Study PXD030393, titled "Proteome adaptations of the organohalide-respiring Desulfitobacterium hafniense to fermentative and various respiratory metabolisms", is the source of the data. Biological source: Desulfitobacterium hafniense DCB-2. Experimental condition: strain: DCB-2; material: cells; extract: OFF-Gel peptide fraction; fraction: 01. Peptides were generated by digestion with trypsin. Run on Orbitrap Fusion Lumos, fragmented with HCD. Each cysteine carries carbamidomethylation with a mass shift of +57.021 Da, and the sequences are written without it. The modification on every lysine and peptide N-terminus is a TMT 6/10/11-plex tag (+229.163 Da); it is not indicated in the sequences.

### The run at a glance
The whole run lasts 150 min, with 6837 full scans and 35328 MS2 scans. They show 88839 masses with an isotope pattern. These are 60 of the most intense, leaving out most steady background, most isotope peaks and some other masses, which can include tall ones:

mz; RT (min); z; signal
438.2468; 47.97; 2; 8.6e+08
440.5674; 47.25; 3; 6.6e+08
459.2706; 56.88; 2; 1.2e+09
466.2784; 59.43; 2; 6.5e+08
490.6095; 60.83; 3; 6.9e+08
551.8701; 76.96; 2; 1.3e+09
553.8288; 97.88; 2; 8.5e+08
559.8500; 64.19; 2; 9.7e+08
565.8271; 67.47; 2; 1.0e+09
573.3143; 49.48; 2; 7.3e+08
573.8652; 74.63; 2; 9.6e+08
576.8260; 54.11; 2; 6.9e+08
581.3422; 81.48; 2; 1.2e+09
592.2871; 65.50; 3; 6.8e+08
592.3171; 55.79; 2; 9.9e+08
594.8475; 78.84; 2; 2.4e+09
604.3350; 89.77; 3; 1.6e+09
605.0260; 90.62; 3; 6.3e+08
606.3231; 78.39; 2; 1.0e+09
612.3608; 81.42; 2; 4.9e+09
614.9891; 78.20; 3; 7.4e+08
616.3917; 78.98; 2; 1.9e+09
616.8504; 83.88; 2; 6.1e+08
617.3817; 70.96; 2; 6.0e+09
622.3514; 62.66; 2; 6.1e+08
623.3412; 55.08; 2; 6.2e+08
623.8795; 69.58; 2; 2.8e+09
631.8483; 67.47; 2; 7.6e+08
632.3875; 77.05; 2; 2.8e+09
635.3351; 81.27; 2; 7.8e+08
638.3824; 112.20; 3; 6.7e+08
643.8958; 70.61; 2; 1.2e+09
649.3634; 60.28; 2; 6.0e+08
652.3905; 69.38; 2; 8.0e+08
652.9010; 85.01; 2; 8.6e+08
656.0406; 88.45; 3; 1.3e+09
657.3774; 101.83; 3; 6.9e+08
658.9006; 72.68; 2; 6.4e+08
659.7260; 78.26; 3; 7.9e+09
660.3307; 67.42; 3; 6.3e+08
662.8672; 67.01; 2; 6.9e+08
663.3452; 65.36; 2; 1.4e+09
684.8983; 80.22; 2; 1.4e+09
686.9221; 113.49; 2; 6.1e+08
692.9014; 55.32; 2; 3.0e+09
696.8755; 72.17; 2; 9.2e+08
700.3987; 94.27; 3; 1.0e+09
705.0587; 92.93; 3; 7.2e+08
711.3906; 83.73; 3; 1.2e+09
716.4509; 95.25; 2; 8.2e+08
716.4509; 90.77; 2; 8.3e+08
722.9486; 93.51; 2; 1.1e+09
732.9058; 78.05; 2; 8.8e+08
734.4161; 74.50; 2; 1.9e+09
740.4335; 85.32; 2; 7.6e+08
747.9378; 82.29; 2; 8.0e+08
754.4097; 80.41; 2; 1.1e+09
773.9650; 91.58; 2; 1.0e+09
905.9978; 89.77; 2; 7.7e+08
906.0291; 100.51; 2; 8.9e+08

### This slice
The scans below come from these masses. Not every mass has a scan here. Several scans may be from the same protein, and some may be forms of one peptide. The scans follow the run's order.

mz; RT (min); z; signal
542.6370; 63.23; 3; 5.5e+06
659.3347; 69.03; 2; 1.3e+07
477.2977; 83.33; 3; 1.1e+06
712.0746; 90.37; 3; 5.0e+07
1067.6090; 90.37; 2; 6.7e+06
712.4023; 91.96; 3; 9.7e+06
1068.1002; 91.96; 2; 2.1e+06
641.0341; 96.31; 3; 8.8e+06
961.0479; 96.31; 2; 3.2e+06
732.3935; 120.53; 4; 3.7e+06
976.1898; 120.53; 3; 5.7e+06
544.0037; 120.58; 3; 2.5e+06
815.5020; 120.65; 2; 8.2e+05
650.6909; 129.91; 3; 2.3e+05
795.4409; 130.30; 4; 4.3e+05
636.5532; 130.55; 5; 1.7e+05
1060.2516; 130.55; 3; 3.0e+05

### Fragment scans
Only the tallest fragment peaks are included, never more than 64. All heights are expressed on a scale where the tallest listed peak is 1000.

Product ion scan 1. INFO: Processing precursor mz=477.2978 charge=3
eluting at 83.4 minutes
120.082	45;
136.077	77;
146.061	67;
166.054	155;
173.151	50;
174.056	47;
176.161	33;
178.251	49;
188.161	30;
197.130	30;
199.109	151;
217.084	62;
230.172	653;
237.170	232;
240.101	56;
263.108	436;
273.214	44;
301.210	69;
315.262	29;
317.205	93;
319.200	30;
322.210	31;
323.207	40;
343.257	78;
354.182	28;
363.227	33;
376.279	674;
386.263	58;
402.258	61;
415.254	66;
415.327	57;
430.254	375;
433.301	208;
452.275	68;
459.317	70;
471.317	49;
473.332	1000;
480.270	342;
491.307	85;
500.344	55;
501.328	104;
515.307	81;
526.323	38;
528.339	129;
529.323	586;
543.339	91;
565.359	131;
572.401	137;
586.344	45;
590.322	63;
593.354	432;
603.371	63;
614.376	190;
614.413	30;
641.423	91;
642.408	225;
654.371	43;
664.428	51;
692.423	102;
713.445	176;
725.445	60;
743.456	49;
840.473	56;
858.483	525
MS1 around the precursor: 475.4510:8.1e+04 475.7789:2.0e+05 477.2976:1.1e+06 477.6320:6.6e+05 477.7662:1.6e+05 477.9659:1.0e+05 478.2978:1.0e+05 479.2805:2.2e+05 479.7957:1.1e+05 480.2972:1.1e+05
Ranked matches: {"AEVLTDVPK": "99%"}
Protein: 3'-phosphate/5'-hydroxy nucleic acid ligase (Dhaf_2546, B8FV64)
Identified fragments: 473.33: y2, 376.28: y1, 230.17: cleaved tag, 529.32: b3, 858.48: b6, 430.25: b2, 237.17: y2++, 642.41: b4, 572.40: y3, 501.33: a3, 301.21: b1, 217.08: int TD, 402.26: a2, 725.45: b5-H2O, 840.47: b6-H2O, 743.46: b5, 273.21: a1, 197.13: int VP, 614.41: a4

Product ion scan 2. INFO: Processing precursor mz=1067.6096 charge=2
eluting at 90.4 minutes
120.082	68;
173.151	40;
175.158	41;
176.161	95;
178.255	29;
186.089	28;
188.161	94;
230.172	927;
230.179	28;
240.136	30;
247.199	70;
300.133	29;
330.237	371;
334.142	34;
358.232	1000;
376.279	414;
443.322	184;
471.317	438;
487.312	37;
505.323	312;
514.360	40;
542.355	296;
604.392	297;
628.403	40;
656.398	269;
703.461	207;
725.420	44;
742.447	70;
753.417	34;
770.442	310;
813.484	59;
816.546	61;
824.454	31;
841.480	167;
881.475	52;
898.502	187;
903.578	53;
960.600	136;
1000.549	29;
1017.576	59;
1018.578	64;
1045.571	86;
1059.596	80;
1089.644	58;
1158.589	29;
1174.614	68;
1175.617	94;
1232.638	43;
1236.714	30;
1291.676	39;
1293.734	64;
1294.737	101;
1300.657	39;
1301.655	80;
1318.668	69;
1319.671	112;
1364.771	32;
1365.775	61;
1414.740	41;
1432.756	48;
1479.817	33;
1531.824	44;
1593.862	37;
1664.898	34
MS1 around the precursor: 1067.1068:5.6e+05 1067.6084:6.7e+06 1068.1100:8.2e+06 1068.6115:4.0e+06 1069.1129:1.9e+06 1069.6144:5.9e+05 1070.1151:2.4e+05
Ranked matches: {"QIANNAGFEGSIVVEK": "99%"}
Protein: Chaperonin GroEL (groEL, B8FNT7)
Identified fragments: 358.23: b1, 230.17: cleaved tag, 471.32: b2, 376.28: y1, 330.24: a1, 505.32: y2, 770.44: b5, 604.39: y3, 542.36: b3, 656.40: b4, 703.46: y4, 898.50: b7, 443.32: a2, 841.48: b6, 960.60: y7, 1319.67: b11 isotope, 1175.62: b9 isotope, 1045.57: b8, 742.45: a5, 1318.67: b11, 120.08: immonium F, 1174.61: b9, 1018.58: a8 isotope, 1293.73: y10, 816.55: y5, 1017.58: a8, 813.48: a6, 1089.64: y8, 903.58: y6, 881.48: b7-NH3, 1414.74: b12-NH3, 628.40: a4, 514.36: a3, 1300.66: b11-H2O, 487.31: y2-H2O, 753.42: b5-NH3, 334.14: int GFE, 1364.77: y11, 824.45: b6-NH3, 1236.71: y9, 300.13: int ANN, 186.09: int AN

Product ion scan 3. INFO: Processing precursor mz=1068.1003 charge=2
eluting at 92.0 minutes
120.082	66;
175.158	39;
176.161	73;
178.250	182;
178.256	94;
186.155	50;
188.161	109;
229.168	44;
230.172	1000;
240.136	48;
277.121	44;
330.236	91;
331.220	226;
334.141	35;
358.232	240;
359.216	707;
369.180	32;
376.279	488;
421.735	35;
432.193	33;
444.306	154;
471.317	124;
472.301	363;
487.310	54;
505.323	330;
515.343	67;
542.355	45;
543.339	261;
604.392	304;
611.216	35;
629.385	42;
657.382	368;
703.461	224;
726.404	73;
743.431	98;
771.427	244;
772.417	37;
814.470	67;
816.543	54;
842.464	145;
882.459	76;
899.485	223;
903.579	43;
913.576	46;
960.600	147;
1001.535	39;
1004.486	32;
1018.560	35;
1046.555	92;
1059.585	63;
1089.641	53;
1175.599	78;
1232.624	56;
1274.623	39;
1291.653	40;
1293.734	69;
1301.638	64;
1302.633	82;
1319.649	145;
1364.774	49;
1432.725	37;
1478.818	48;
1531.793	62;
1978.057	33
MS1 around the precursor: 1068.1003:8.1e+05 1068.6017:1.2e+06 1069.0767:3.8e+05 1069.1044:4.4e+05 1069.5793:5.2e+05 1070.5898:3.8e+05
Ranked matches: {"Q[Deamidated]IANNAGFEGSIVVEK": "45%", "QIAN[Deamidated]NAGFEGSIVVEK": "45%"}
Same sequence; the site is what is uncertain.
Protein: Chaperonin GroEL (groEL, B8FNT7)
Identified fragments (best match): 230.17: cleaved tag, 359.22: b1, 376.28: y1, 657.38: b4, 472.30: b2, 505.32: y2, 604.39: y3, 543.34: b3, 771.43: b5, 331.22: a1, 703.46: y4, 899.49: b7, 444.31: a2, 960.60: y7, 842.46: b6, 1319.65: b11, 743.43: a5, 1046.56: b8, 1302.63: b11-NH3, 1175.60: b9, 882.46: b7-NH3, 1293.73: y10, 814.47: a6, 515.34: a3, 120.08: immonium F, 1301.64: b11-H2O, 1059.59: prec-NH3++, 1232.62: b10, 816.54: y5, 487.31: y2-H2O, 1089.64: y8, 1364.77: y11, 1478.82: y12, 277.12: int FE, 903.58: y6, 629.39: a4, 1291.65: a11, 1018.56: a8, 334.14: int GFE

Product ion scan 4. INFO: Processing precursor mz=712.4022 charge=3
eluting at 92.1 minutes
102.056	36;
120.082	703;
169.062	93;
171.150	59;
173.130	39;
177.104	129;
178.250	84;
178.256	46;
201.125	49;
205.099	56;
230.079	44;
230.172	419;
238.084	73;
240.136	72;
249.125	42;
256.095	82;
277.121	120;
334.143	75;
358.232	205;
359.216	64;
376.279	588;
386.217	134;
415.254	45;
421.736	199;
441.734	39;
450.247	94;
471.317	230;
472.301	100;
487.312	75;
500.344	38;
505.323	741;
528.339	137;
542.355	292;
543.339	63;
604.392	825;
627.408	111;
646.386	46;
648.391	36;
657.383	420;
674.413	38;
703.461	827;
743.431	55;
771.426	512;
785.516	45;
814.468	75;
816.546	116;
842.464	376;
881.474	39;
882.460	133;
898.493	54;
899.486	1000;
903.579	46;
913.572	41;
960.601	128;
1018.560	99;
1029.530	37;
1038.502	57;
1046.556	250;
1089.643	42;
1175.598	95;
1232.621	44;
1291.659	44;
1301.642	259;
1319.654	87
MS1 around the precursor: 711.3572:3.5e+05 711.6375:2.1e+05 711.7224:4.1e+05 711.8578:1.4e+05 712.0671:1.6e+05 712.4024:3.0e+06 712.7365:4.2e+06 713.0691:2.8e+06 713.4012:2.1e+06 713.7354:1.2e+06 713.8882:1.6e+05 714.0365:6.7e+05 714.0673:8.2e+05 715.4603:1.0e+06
Against scan 2, this peptide measures about 0.98 Da heavier. Recurring here: that scan's y1, y2, y3, y4, y5, y6, y7 and y8. Shifted by that mass: scan 2's b4 to 657.38, b5 to 771.43, b6 to 842.46, b7 to 899.49, b8 to 1046.56.
Ranked matches: {"QIAN[Deamidated]NAGFEGSIVVEK": "95%"}
Protein: Chaperonin GroEL (groEL, B8FNT7)
Identified fragments: 899.49: b7, 703.46: y4, 604.39: y3, 505.32: y2, 120.08: immonium F, 376.28: y1, 771.43: b5, 657.38: b4, 230.17: cleaved tag, 842.46: b6, 542.36: b3, 1301.64: b11-H2O, 1046.56: b8, 471.32: b2, 358.23: b1, 882.46: b7-NH3, 177.10: int GF-CO, 960.60: y7, 277.12: int FE, 816.55: y5, 1018.56: a8, 1175.60: b9, 1319.65: b11, 487.31: y2-H2O, 334.14: int GFE, 814.47: a6, 205.10: int GF, 743.43: a5, 201.13: int SI, 903.58: y6, 1232.62: b10, 1291.66: a11, 230.08: int N[Deamidated]N, 1089.64: y8, 249.13: int FE-CO, 173.13: int SI-CO, 881.47: b7-H2O, 1029.53: b8-NH3, 102.06: immonium E

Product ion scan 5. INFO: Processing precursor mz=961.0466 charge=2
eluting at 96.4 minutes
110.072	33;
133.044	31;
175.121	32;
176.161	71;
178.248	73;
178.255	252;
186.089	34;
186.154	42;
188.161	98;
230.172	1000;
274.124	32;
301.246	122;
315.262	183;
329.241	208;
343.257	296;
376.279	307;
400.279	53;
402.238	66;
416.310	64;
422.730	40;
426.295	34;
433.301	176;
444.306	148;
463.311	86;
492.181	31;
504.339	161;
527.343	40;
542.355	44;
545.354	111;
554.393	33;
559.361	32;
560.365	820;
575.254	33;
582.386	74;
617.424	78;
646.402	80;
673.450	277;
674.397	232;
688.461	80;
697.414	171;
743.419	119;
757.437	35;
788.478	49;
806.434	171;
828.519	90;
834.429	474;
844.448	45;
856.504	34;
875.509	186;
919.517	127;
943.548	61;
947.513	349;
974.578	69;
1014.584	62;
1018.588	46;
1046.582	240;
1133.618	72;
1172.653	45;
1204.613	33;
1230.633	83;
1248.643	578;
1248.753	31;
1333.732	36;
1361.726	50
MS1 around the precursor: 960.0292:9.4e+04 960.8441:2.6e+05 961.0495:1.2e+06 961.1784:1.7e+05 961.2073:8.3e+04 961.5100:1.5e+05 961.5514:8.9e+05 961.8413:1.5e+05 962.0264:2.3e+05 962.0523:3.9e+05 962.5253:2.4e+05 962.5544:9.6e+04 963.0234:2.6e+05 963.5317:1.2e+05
Ranked matches: {"LTTECLVSDIPSK": "99%"}
Protein: Chaperonin GroEL (groEL, B8FNT7)
Identified fragments: 230.17: cleaved tag, 560.37: y3, 1248.64: b9, 834.43: b5, 947.51: b6, 376.28: y1, 343.26: b1, 673.45: y4, 1046.58: b7, 674.40: b4, 875.51: y6, 315.26: a1, 806.43: a5, 444.31: b2, 919.52: a6, 545.35: b3, 463.31: y2, 1230.63: b9-H2O, 646.40: a4, 1133.62: b8, 974.58: y7, 416.31: a2, 1361.73: b10, 788.48: y5, 1018.59: a7, 542.36: y3-H2O, 527.34: b3-H2O, 1333.73: a10, 426.30: b2-H2O, 274.12: int CL, 133.04: immonium C(cam), 492.18: int TTEC

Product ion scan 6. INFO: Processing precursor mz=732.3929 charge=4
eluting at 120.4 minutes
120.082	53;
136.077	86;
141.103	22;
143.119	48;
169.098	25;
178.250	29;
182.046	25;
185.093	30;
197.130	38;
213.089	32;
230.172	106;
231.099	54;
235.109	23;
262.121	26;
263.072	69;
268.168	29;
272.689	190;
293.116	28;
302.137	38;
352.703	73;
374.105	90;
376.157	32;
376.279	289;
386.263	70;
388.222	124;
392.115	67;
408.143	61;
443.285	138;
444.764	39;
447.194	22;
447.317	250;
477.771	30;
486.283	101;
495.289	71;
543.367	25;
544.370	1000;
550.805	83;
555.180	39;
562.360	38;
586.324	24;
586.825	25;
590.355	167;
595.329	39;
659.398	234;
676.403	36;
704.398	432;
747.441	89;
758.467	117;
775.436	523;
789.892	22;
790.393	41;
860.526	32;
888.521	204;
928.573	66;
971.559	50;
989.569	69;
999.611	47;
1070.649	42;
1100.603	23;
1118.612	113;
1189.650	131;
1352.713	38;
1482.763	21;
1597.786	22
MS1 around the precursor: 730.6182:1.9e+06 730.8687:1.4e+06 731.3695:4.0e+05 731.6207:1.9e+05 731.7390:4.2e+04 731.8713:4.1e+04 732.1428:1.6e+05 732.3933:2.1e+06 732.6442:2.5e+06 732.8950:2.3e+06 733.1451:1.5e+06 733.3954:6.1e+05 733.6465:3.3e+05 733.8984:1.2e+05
Ranked matches: {"GVGFNALTEAYEDM[Oxidation]IAAGIVDPAK": "99%"}
Protein: Chaperonin GroEL (groEL, B8FNT7)
Identified fragments: 544.37: y3, 775.44: b6, 704.40: b5, 376.28: y1, 447.32: y2, 659.40: y4, 888.52: b7, 272.69: y3++, 590.36: b4, 443.29: b3, 1189.65: b10, 758.47: y5, 1118.61: b9, 230.17: cleaved tag, 374.11: int EDM[Oxidation]-H2O, 747.44: a6, 136.08: immonium Y, 386.26: b2, 989.57: b8, 263.07: int DM[Oxidation], 392.12: int EDM[Oxidation], 928.57: y7, 408.14: int YED, 231.10: int TE, 120.08: immonium F, 971.56: b8-H2O, 999.61: y8, 1070.65: y9, 555.18: int YEDM[Oxidation], 302.14: int TEA, 1352.71: b11, 562.36: a4, 676.40: a5, 213.09: int DP, 376.16: int DM[Oxidation]I, 860.53: a7, 185.09: int DP-CO, 293.12: int YE, 262.12: int FN, 169.10: int PA, 1100.60: b9-H2O, 235.11: int AY, 447.19: int DM[Oxidation]IA, 141.10: int PA-CO

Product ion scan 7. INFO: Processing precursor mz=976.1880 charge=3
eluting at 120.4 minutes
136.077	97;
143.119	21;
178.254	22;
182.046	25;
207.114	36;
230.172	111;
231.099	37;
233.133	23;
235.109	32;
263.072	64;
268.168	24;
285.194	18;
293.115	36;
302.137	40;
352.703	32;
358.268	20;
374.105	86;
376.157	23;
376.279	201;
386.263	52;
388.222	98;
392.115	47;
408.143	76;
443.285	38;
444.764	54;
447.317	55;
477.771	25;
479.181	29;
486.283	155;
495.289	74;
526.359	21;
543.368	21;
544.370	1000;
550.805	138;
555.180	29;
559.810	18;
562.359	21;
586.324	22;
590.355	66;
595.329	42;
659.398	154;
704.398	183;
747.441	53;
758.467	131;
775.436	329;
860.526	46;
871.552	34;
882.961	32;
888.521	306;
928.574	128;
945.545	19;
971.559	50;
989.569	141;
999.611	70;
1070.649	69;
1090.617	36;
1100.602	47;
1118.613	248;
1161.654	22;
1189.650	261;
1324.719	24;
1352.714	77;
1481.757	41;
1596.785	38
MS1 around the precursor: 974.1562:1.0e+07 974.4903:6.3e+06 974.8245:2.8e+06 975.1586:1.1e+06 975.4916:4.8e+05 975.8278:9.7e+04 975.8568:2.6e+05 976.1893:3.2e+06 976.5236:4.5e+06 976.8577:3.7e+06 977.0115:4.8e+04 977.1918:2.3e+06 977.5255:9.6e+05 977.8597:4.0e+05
Same neutral mass as scan 6, in a different charge state and at about the same time. The peaks in common include that scan's y1, y2, y3, y4, y5, y7, y8 and y9.
Ranked matches: {"GVGFNALTEAYEDM[Oxidation]IAAGIVDPAK": "99%"}
Protein: Chaperonin GroEL (groEL, B8FNT7)
Identified fragments: 544.37: y3, 775.44: b6, 888.52: b7, 1189.65: b10, 1118.61: b9, 376.28: y1, 704.40: b5, 659.40: y4, 989.57: b8, 758.47: y5, 928.57: y7, 230.17: cleaved tag, 136.08: immonium Y, 374.11: int EDM[Oxidation]-H2O, 1352.71: b11, 408.14: int YED, 999.61: y8, 1070.65: y9, 590.36: b4, 263.07: int DM[Oxidation], 447.32: y2, 747.44: a6, 386.26: b2, 971.56: b8-H2O, 392.12: int EDM[Oxidation], 1100.60: b9-H2O, 860.53: a7, 1481.76: b12, 302.14: int TEA, 1596.79: b13, 443.29: b3, 231.10: int TE, 207.11: int AY-CO, 293.12: int YE, 1090.62: a9, 871.55: y6, 235.11: int AY, 479.18: int AYED, 555.18: int YEDM[Oxidation], 1324.72: a11, 376.16: int DM[Oxidation]I, 1161.65: a10, 562.36: a4, 526.36: y3-H2O, 358.27: a2

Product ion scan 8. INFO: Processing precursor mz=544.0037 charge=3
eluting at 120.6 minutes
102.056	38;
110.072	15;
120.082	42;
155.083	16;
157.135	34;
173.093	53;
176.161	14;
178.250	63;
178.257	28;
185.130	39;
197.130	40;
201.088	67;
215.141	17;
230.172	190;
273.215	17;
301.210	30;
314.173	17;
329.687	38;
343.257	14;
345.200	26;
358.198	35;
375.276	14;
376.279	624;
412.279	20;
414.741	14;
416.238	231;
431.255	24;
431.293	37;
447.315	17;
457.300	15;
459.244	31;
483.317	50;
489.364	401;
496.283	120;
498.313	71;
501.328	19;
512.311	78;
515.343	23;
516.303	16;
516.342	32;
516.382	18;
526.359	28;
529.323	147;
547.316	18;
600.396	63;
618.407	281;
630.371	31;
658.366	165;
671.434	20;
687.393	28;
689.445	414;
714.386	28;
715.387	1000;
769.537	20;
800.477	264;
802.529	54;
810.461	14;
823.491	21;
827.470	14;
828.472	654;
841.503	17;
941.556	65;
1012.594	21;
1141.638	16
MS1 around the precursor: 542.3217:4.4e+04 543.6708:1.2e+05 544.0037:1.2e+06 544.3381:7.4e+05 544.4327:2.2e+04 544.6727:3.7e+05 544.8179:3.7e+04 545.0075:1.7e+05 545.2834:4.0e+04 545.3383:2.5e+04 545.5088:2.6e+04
Ranked matches: {"ADIEGLIAELK": "99%"}
Protein: 3'-phosphate/5'-hydroxy nucleic acid ligase (Dhaf_2546, B8FV64)
Identified fragments: 715.39: b5, 828.47: b6, 376.28: y1, 689.45: y4, 489.36: y2, 618.41: y3, 800.48: a6, 416.24: b2, 230.17: cleaved tag, 658.37: b4, 529.32: b3, 201.09: int AE, 941.56: b7, 600.40: y3-H2O, 802.53: y5, 173.09: int AE-CO, 185.13: int IA, 102.06: immonium E, 157.14: int IA-CO, 630.37: a4, 301.21: b1, 687.39: a5, 1012.59: b8, 671.43: y4-H2O, 501.33: a3, 273.22: a1, 314.17: int IAE, 1141.64: b9, 810.46: b6-H2O

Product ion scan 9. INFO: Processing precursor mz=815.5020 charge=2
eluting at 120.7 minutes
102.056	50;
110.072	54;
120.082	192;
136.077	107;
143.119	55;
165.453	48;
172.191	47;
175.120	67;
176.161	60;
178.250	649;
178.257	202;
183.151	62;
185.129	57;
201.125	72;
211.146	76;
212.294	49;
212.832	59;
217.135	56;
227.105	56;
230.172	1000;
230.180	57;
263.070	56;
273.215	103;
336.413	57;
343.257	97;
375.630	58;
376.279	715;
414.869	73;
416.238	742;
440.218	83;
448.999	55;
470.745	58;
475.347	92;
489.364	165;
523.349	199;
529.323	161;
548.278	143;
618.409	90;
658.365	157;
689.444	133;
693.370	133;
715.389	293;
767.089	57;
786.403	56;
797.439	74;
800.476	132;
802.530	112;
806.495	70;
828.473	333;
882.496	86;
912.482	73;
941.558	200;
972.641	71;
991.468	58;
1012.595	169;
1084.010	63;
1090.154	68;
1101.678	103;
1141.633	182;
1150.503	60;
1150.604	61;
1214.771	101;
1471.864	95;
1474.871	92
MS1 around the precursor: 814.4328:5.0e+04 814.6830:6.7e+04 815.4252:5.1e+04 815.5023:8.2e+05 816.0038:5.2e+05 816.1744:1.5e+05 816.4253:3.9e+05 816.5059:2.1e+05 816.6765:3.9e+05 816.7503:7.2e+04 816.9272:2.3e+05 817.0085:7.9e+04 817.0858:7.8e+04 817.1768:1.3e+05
Same neutral mass as scan 8, at another charge and at about the same time. Recurring here: that scan's b7, b8, b9, y1, y2, y3, y4 and y5.
Ranked matches: {"ADIEGLIAELK": "99%"}
Protein: 3'-phosphate/5'-hydroxy nucleic acid ligase (Dhaf_2546, B8FV64)
Identified fragments: 230.17: cleaved tag, 416.24: b2, 376.28: y1, 828.47: b6, 715.39: b5, 941.56: b7, 1141.63: b9, 1012.60: b8, 489.36: y2, 529.32: b3, 658.37: b4, 689.44: y4, 800.48: a6, 802.53: y5, 1101.68: y8, 273.22: a1, 1214.77: y9, 618.41: y3, 972.64: y7, 806.50: prec-H2O++, 185.13: int IA, 102.06: immonium E

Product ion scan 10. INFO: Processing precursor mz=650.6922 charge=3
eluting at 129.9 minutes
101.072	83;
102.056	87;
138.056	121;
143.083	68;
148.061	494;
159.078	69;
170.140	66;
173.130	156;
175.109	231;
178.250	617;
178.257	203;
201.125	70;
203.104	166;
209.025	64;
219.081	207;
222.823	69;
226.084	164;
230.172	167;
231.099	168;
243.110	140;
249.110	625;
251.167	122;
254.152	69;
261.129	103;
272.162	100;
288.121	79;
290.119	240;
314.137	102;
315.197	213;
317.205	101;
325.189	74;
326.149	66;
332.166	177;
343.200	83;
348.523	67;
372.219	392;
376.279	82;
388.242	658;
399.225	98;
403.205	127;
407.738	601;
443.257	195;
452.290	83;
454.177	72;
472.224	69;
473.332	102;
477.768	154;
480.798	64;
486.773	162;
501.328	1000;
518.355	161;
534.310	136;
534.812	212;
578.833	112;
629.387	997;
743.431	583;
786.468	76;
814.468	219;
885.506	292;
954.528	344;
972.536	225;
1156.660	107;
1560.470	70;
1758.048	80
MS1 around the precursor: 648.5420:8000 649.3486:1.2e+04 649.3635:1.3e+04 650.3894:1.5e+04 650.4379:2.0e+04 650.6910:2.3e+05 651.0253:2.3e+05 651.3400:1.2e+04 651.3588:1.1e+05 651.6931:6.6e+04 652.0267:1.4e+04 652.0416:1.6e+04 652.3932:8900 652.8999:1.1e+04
Ranked matches: {"SALQNAASIAAM[Oxidation]LLTTE": "99%"}
Protein: Chaperonin GroEL (groEL, B8FNT7)
Identified fragments: 501.33: b3, 629.39: b4, 388.24: b2, 249.11: y2, 743.43: b5, 148.06: y1, 954.53: b8-H2O, 885.51: b7, 290.12: int AAM[Oxidation], 175.11: int TT-CO, 972.54: b8, 814.47: b6, 219.08: int AM[Oxidation], 332.17: int AM[Oxidation]L, 231.10: y2-H2O, 230.17: cleaved tag, 203.10: int TT, 173.13: int SI-CO, 243.11: int QN, 403.21: int IAAM[Oxidation], 1156.66: b10, 261.13: int M[Oxidation]L, 473.33: a3, 317.21: b1, 272.16: int ASI, 102.06: immonium E, 343.20: int AASI, 101.07: immonium Q, 786.47: a6, 201.13: int SI, 159.08: int AS, 254.15: int ASI-H2O, 143.08: int AA

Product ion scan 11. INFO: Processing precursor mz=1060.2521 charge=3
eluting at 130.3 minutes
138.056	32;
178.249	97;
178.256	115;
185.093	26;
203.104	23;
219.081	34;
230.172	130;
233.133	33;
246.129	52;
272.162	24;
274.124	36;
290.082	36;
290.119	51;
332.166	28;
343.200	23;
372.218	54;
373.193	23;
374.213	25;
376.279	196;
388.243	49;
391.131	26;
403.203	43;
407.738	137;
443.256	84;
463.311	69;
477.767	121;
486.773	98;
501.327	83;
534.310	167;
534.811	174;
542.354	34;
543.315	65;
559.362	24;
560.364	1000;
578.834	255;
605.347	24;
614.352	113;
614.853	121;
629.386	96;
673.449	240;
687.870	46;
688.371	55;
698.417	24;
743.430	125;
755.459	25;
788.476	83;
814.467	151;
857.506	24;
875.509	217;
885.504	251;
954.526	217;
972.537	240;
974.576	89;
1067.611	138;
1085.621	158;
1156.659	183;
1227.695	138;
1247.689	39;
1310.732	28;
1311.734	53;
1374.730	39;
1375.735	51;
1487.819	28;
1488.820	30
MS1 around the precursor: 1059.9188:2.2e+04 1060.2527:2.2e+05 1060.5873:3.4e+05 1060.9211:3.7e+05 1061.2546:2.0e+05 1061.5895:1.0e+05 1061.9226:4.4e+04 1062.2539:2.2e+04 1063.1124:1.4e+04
Relative to scan 10, this peptide measures about 1228.68 Da heavier. The peaks in common include that scan's b2, b3, b4, b5, b6, b7, b8 and b10.
Ranked matches: {"SALQNAASIAAM[Oxidation]LLTTECLVSDIPSK": "99%"}
Protein: Chaperonin GroEL (groEL, B8FNT7)
Identified fragments: 560.36: y3, 885.50: b7, 673.45: y4, 972.54: b8, 875.51: y6, 954.53: b8-H2O, 376.28: y1, 1156.66: b10, 1085.62: b9, 814.47: b6, 1227.70: b11, 1067.61: b9-H2O, 230.17: cleaved tag, 743.43: b5, 629.39: b4, 974.58: y7, 501.33: b3, 788.48: y5, 463.31: y2, 246.13: int CL-CO, 290.12: int AAM[Oxidation], 1375.74: b12 isotope, 388.24: b2, 403.20: int IAAM[Oxidation], 1374.73: b12, 1247.69: y9, 274.12: int CL, 290.08: int EC, 219.08: int AM[Oxidation], 542.35: y3-H2O, 1488.82: b13 isotope, 1310.73: b12-CH4SO, 1487.82: b13, 332.17: int AM[Oxidation]L, 185.09: int PS, 391.13: int TEC, 374.21: int M[Oxidation]LL, 857.51: y6-H2O, 272.16: int ASI, 203.10: int TT, 373.19: int CLV, 343.20: int AASI

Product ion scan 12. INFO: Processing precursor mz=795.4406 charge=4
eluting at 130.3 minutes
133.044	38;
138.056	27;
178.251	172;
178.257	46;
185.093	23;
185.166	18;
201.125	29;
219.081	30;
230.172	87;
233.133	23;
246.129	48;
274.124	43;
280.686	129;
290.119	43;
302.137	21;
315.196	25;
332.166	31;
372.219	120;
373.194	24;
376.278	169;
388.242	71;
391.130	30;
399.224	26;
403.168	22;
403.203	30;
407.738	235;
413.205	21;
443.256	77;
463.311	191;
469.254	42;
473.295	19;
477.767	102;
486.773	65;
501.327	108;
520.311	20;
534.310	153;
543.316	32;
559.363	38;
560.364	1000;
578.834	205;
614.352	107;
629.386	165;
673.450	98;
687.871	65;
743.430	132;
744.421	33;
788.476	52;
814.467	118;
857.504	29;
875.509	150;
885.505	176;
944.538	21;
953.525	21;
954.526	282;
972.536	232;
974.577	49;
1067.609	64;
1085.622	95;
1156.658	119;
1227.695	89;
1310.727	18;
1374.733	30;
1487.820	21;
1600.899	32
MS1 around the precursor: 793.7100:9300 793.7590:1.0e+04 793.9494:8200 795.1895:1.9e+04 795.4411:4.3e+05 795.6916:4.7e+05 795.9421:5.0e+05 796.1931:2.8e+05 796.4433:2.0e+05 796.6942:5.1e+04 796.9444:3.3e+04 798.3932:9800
Same neutral mass as scan 11, in a different charge state and at about the same time. Shared peaks include that scan's b13, y1, y2, y3, y4, y5, y6 and y7.
Ranked matches: {"SALQNAASIAAM[Oxidation]LLTTECLVSDIPSK": "99%"}
Protein: Chaperonin GroEL (groEL, B8FNT7)
Identified fragments: 560.36: y3, 954.53: b8-H2O, 972.54: b8, 463.31: y2, 885.51: b7, 376.28: y1, 629.39: b4, 875.51: y6, 743.43: b5, 280.69: y3++, 1156.66: b10, 814.47: b6, 501.33: b3, 673.45: y4, 1085.62: b9, 1227.70: b11, 230.17: cleaved tag, 388.24: b2, 1067.61: b9-H2O, 788.48: y5, 974.58: y7, 246.13: int CL-CO, 290.12: int AAM[Oxidation], 274.12: int CL, 133.04: immonium C(cam), 1600.90: b14, 332.17: int AM[Oxidation]L, 391.13: int TEC, 403.20: int IAAM[Oxidation], 219.08: int AM[Oxidation], 1374.73: b12, 201.13: int SI, 857.50: y6-H2O, 373.19: int CLV, 185.09: int PS, 403.17: int ECL, 944.54: a8, 302.14: int VSD, 413.21: int SDIP, 1487.82: b13, 1310.73: b12-CH4SO

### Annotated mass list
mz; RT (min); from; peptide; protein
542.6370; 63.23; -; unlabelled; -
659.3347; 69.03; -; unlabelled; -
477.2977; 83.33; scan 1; AEVLTDVPK; 3'-phosphate/5'-hydroxy nucleic acid ligase (B8FV64)
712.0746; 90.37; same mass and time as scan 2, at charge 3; QIANNAGFEGSIVVEK; groEL
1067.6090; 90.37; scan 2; QIANNAGFEGSIVVEK; groEL
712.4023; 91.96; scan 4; QIAN[Deamidated]NAGFEGSIVVEK; groEL
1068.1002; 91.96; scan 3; Q[Deamidated]IANNAGFEGSIVVEK (site uncertain); groEL
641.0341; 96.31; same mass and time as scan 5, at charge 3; LTTECLVSDIPSK; groEL
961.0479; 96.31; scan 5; LTTECLVSDIPSK; groEL
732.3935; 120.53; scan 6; GVGFNALTEAYEDM[Oxidation]IAAGIVDPAK; groEL
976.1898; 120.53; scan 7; GVGFNALTEAYEDM[Oxidation]IAAGIVDPAK; groEL
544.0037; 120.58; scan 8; ADIEGLIAELK; 3'-phosphate/5'-hydroxy nucleic acid ligase (B8FV64)
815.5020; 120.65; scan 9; ADIEGLIAELK; 3'-phosphate/5'-hydroxy nucleic acid ligase (B8FV64)
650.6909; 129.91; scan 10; SALQNAASIAAM[Oxidation]LLTTE; groEL
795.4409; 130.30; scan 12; SALQNAASIAAM[Oxidation]LLTTECLVSDIPSK; groEL
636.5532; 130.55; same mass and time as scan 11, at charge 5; SALQNAASIAAM[Oxidation]LLTTECLVSDIPSK; groEL
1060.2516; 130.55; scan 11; SALQNAASIAAM[Oxidation]LLTTECLVSDIPSK; groEL

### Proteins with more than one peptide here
- Scans 1, 8 and 9: 2 peptides of 3'-phosphate/5'-hydroxy nucleic acid ligase (Dhaf_2546, B8FV64). These scans cover residues 190-200 and 217-225 of its 400 residues.
- Scans 2, 3, 4, 5, 6, 7, 10, 11 and 12: 5 peptides of Chaperonin GroEL (groEL, B8FNT7). These scans cover residues 450-465, 472-495 and 499-524 of its 544 residues.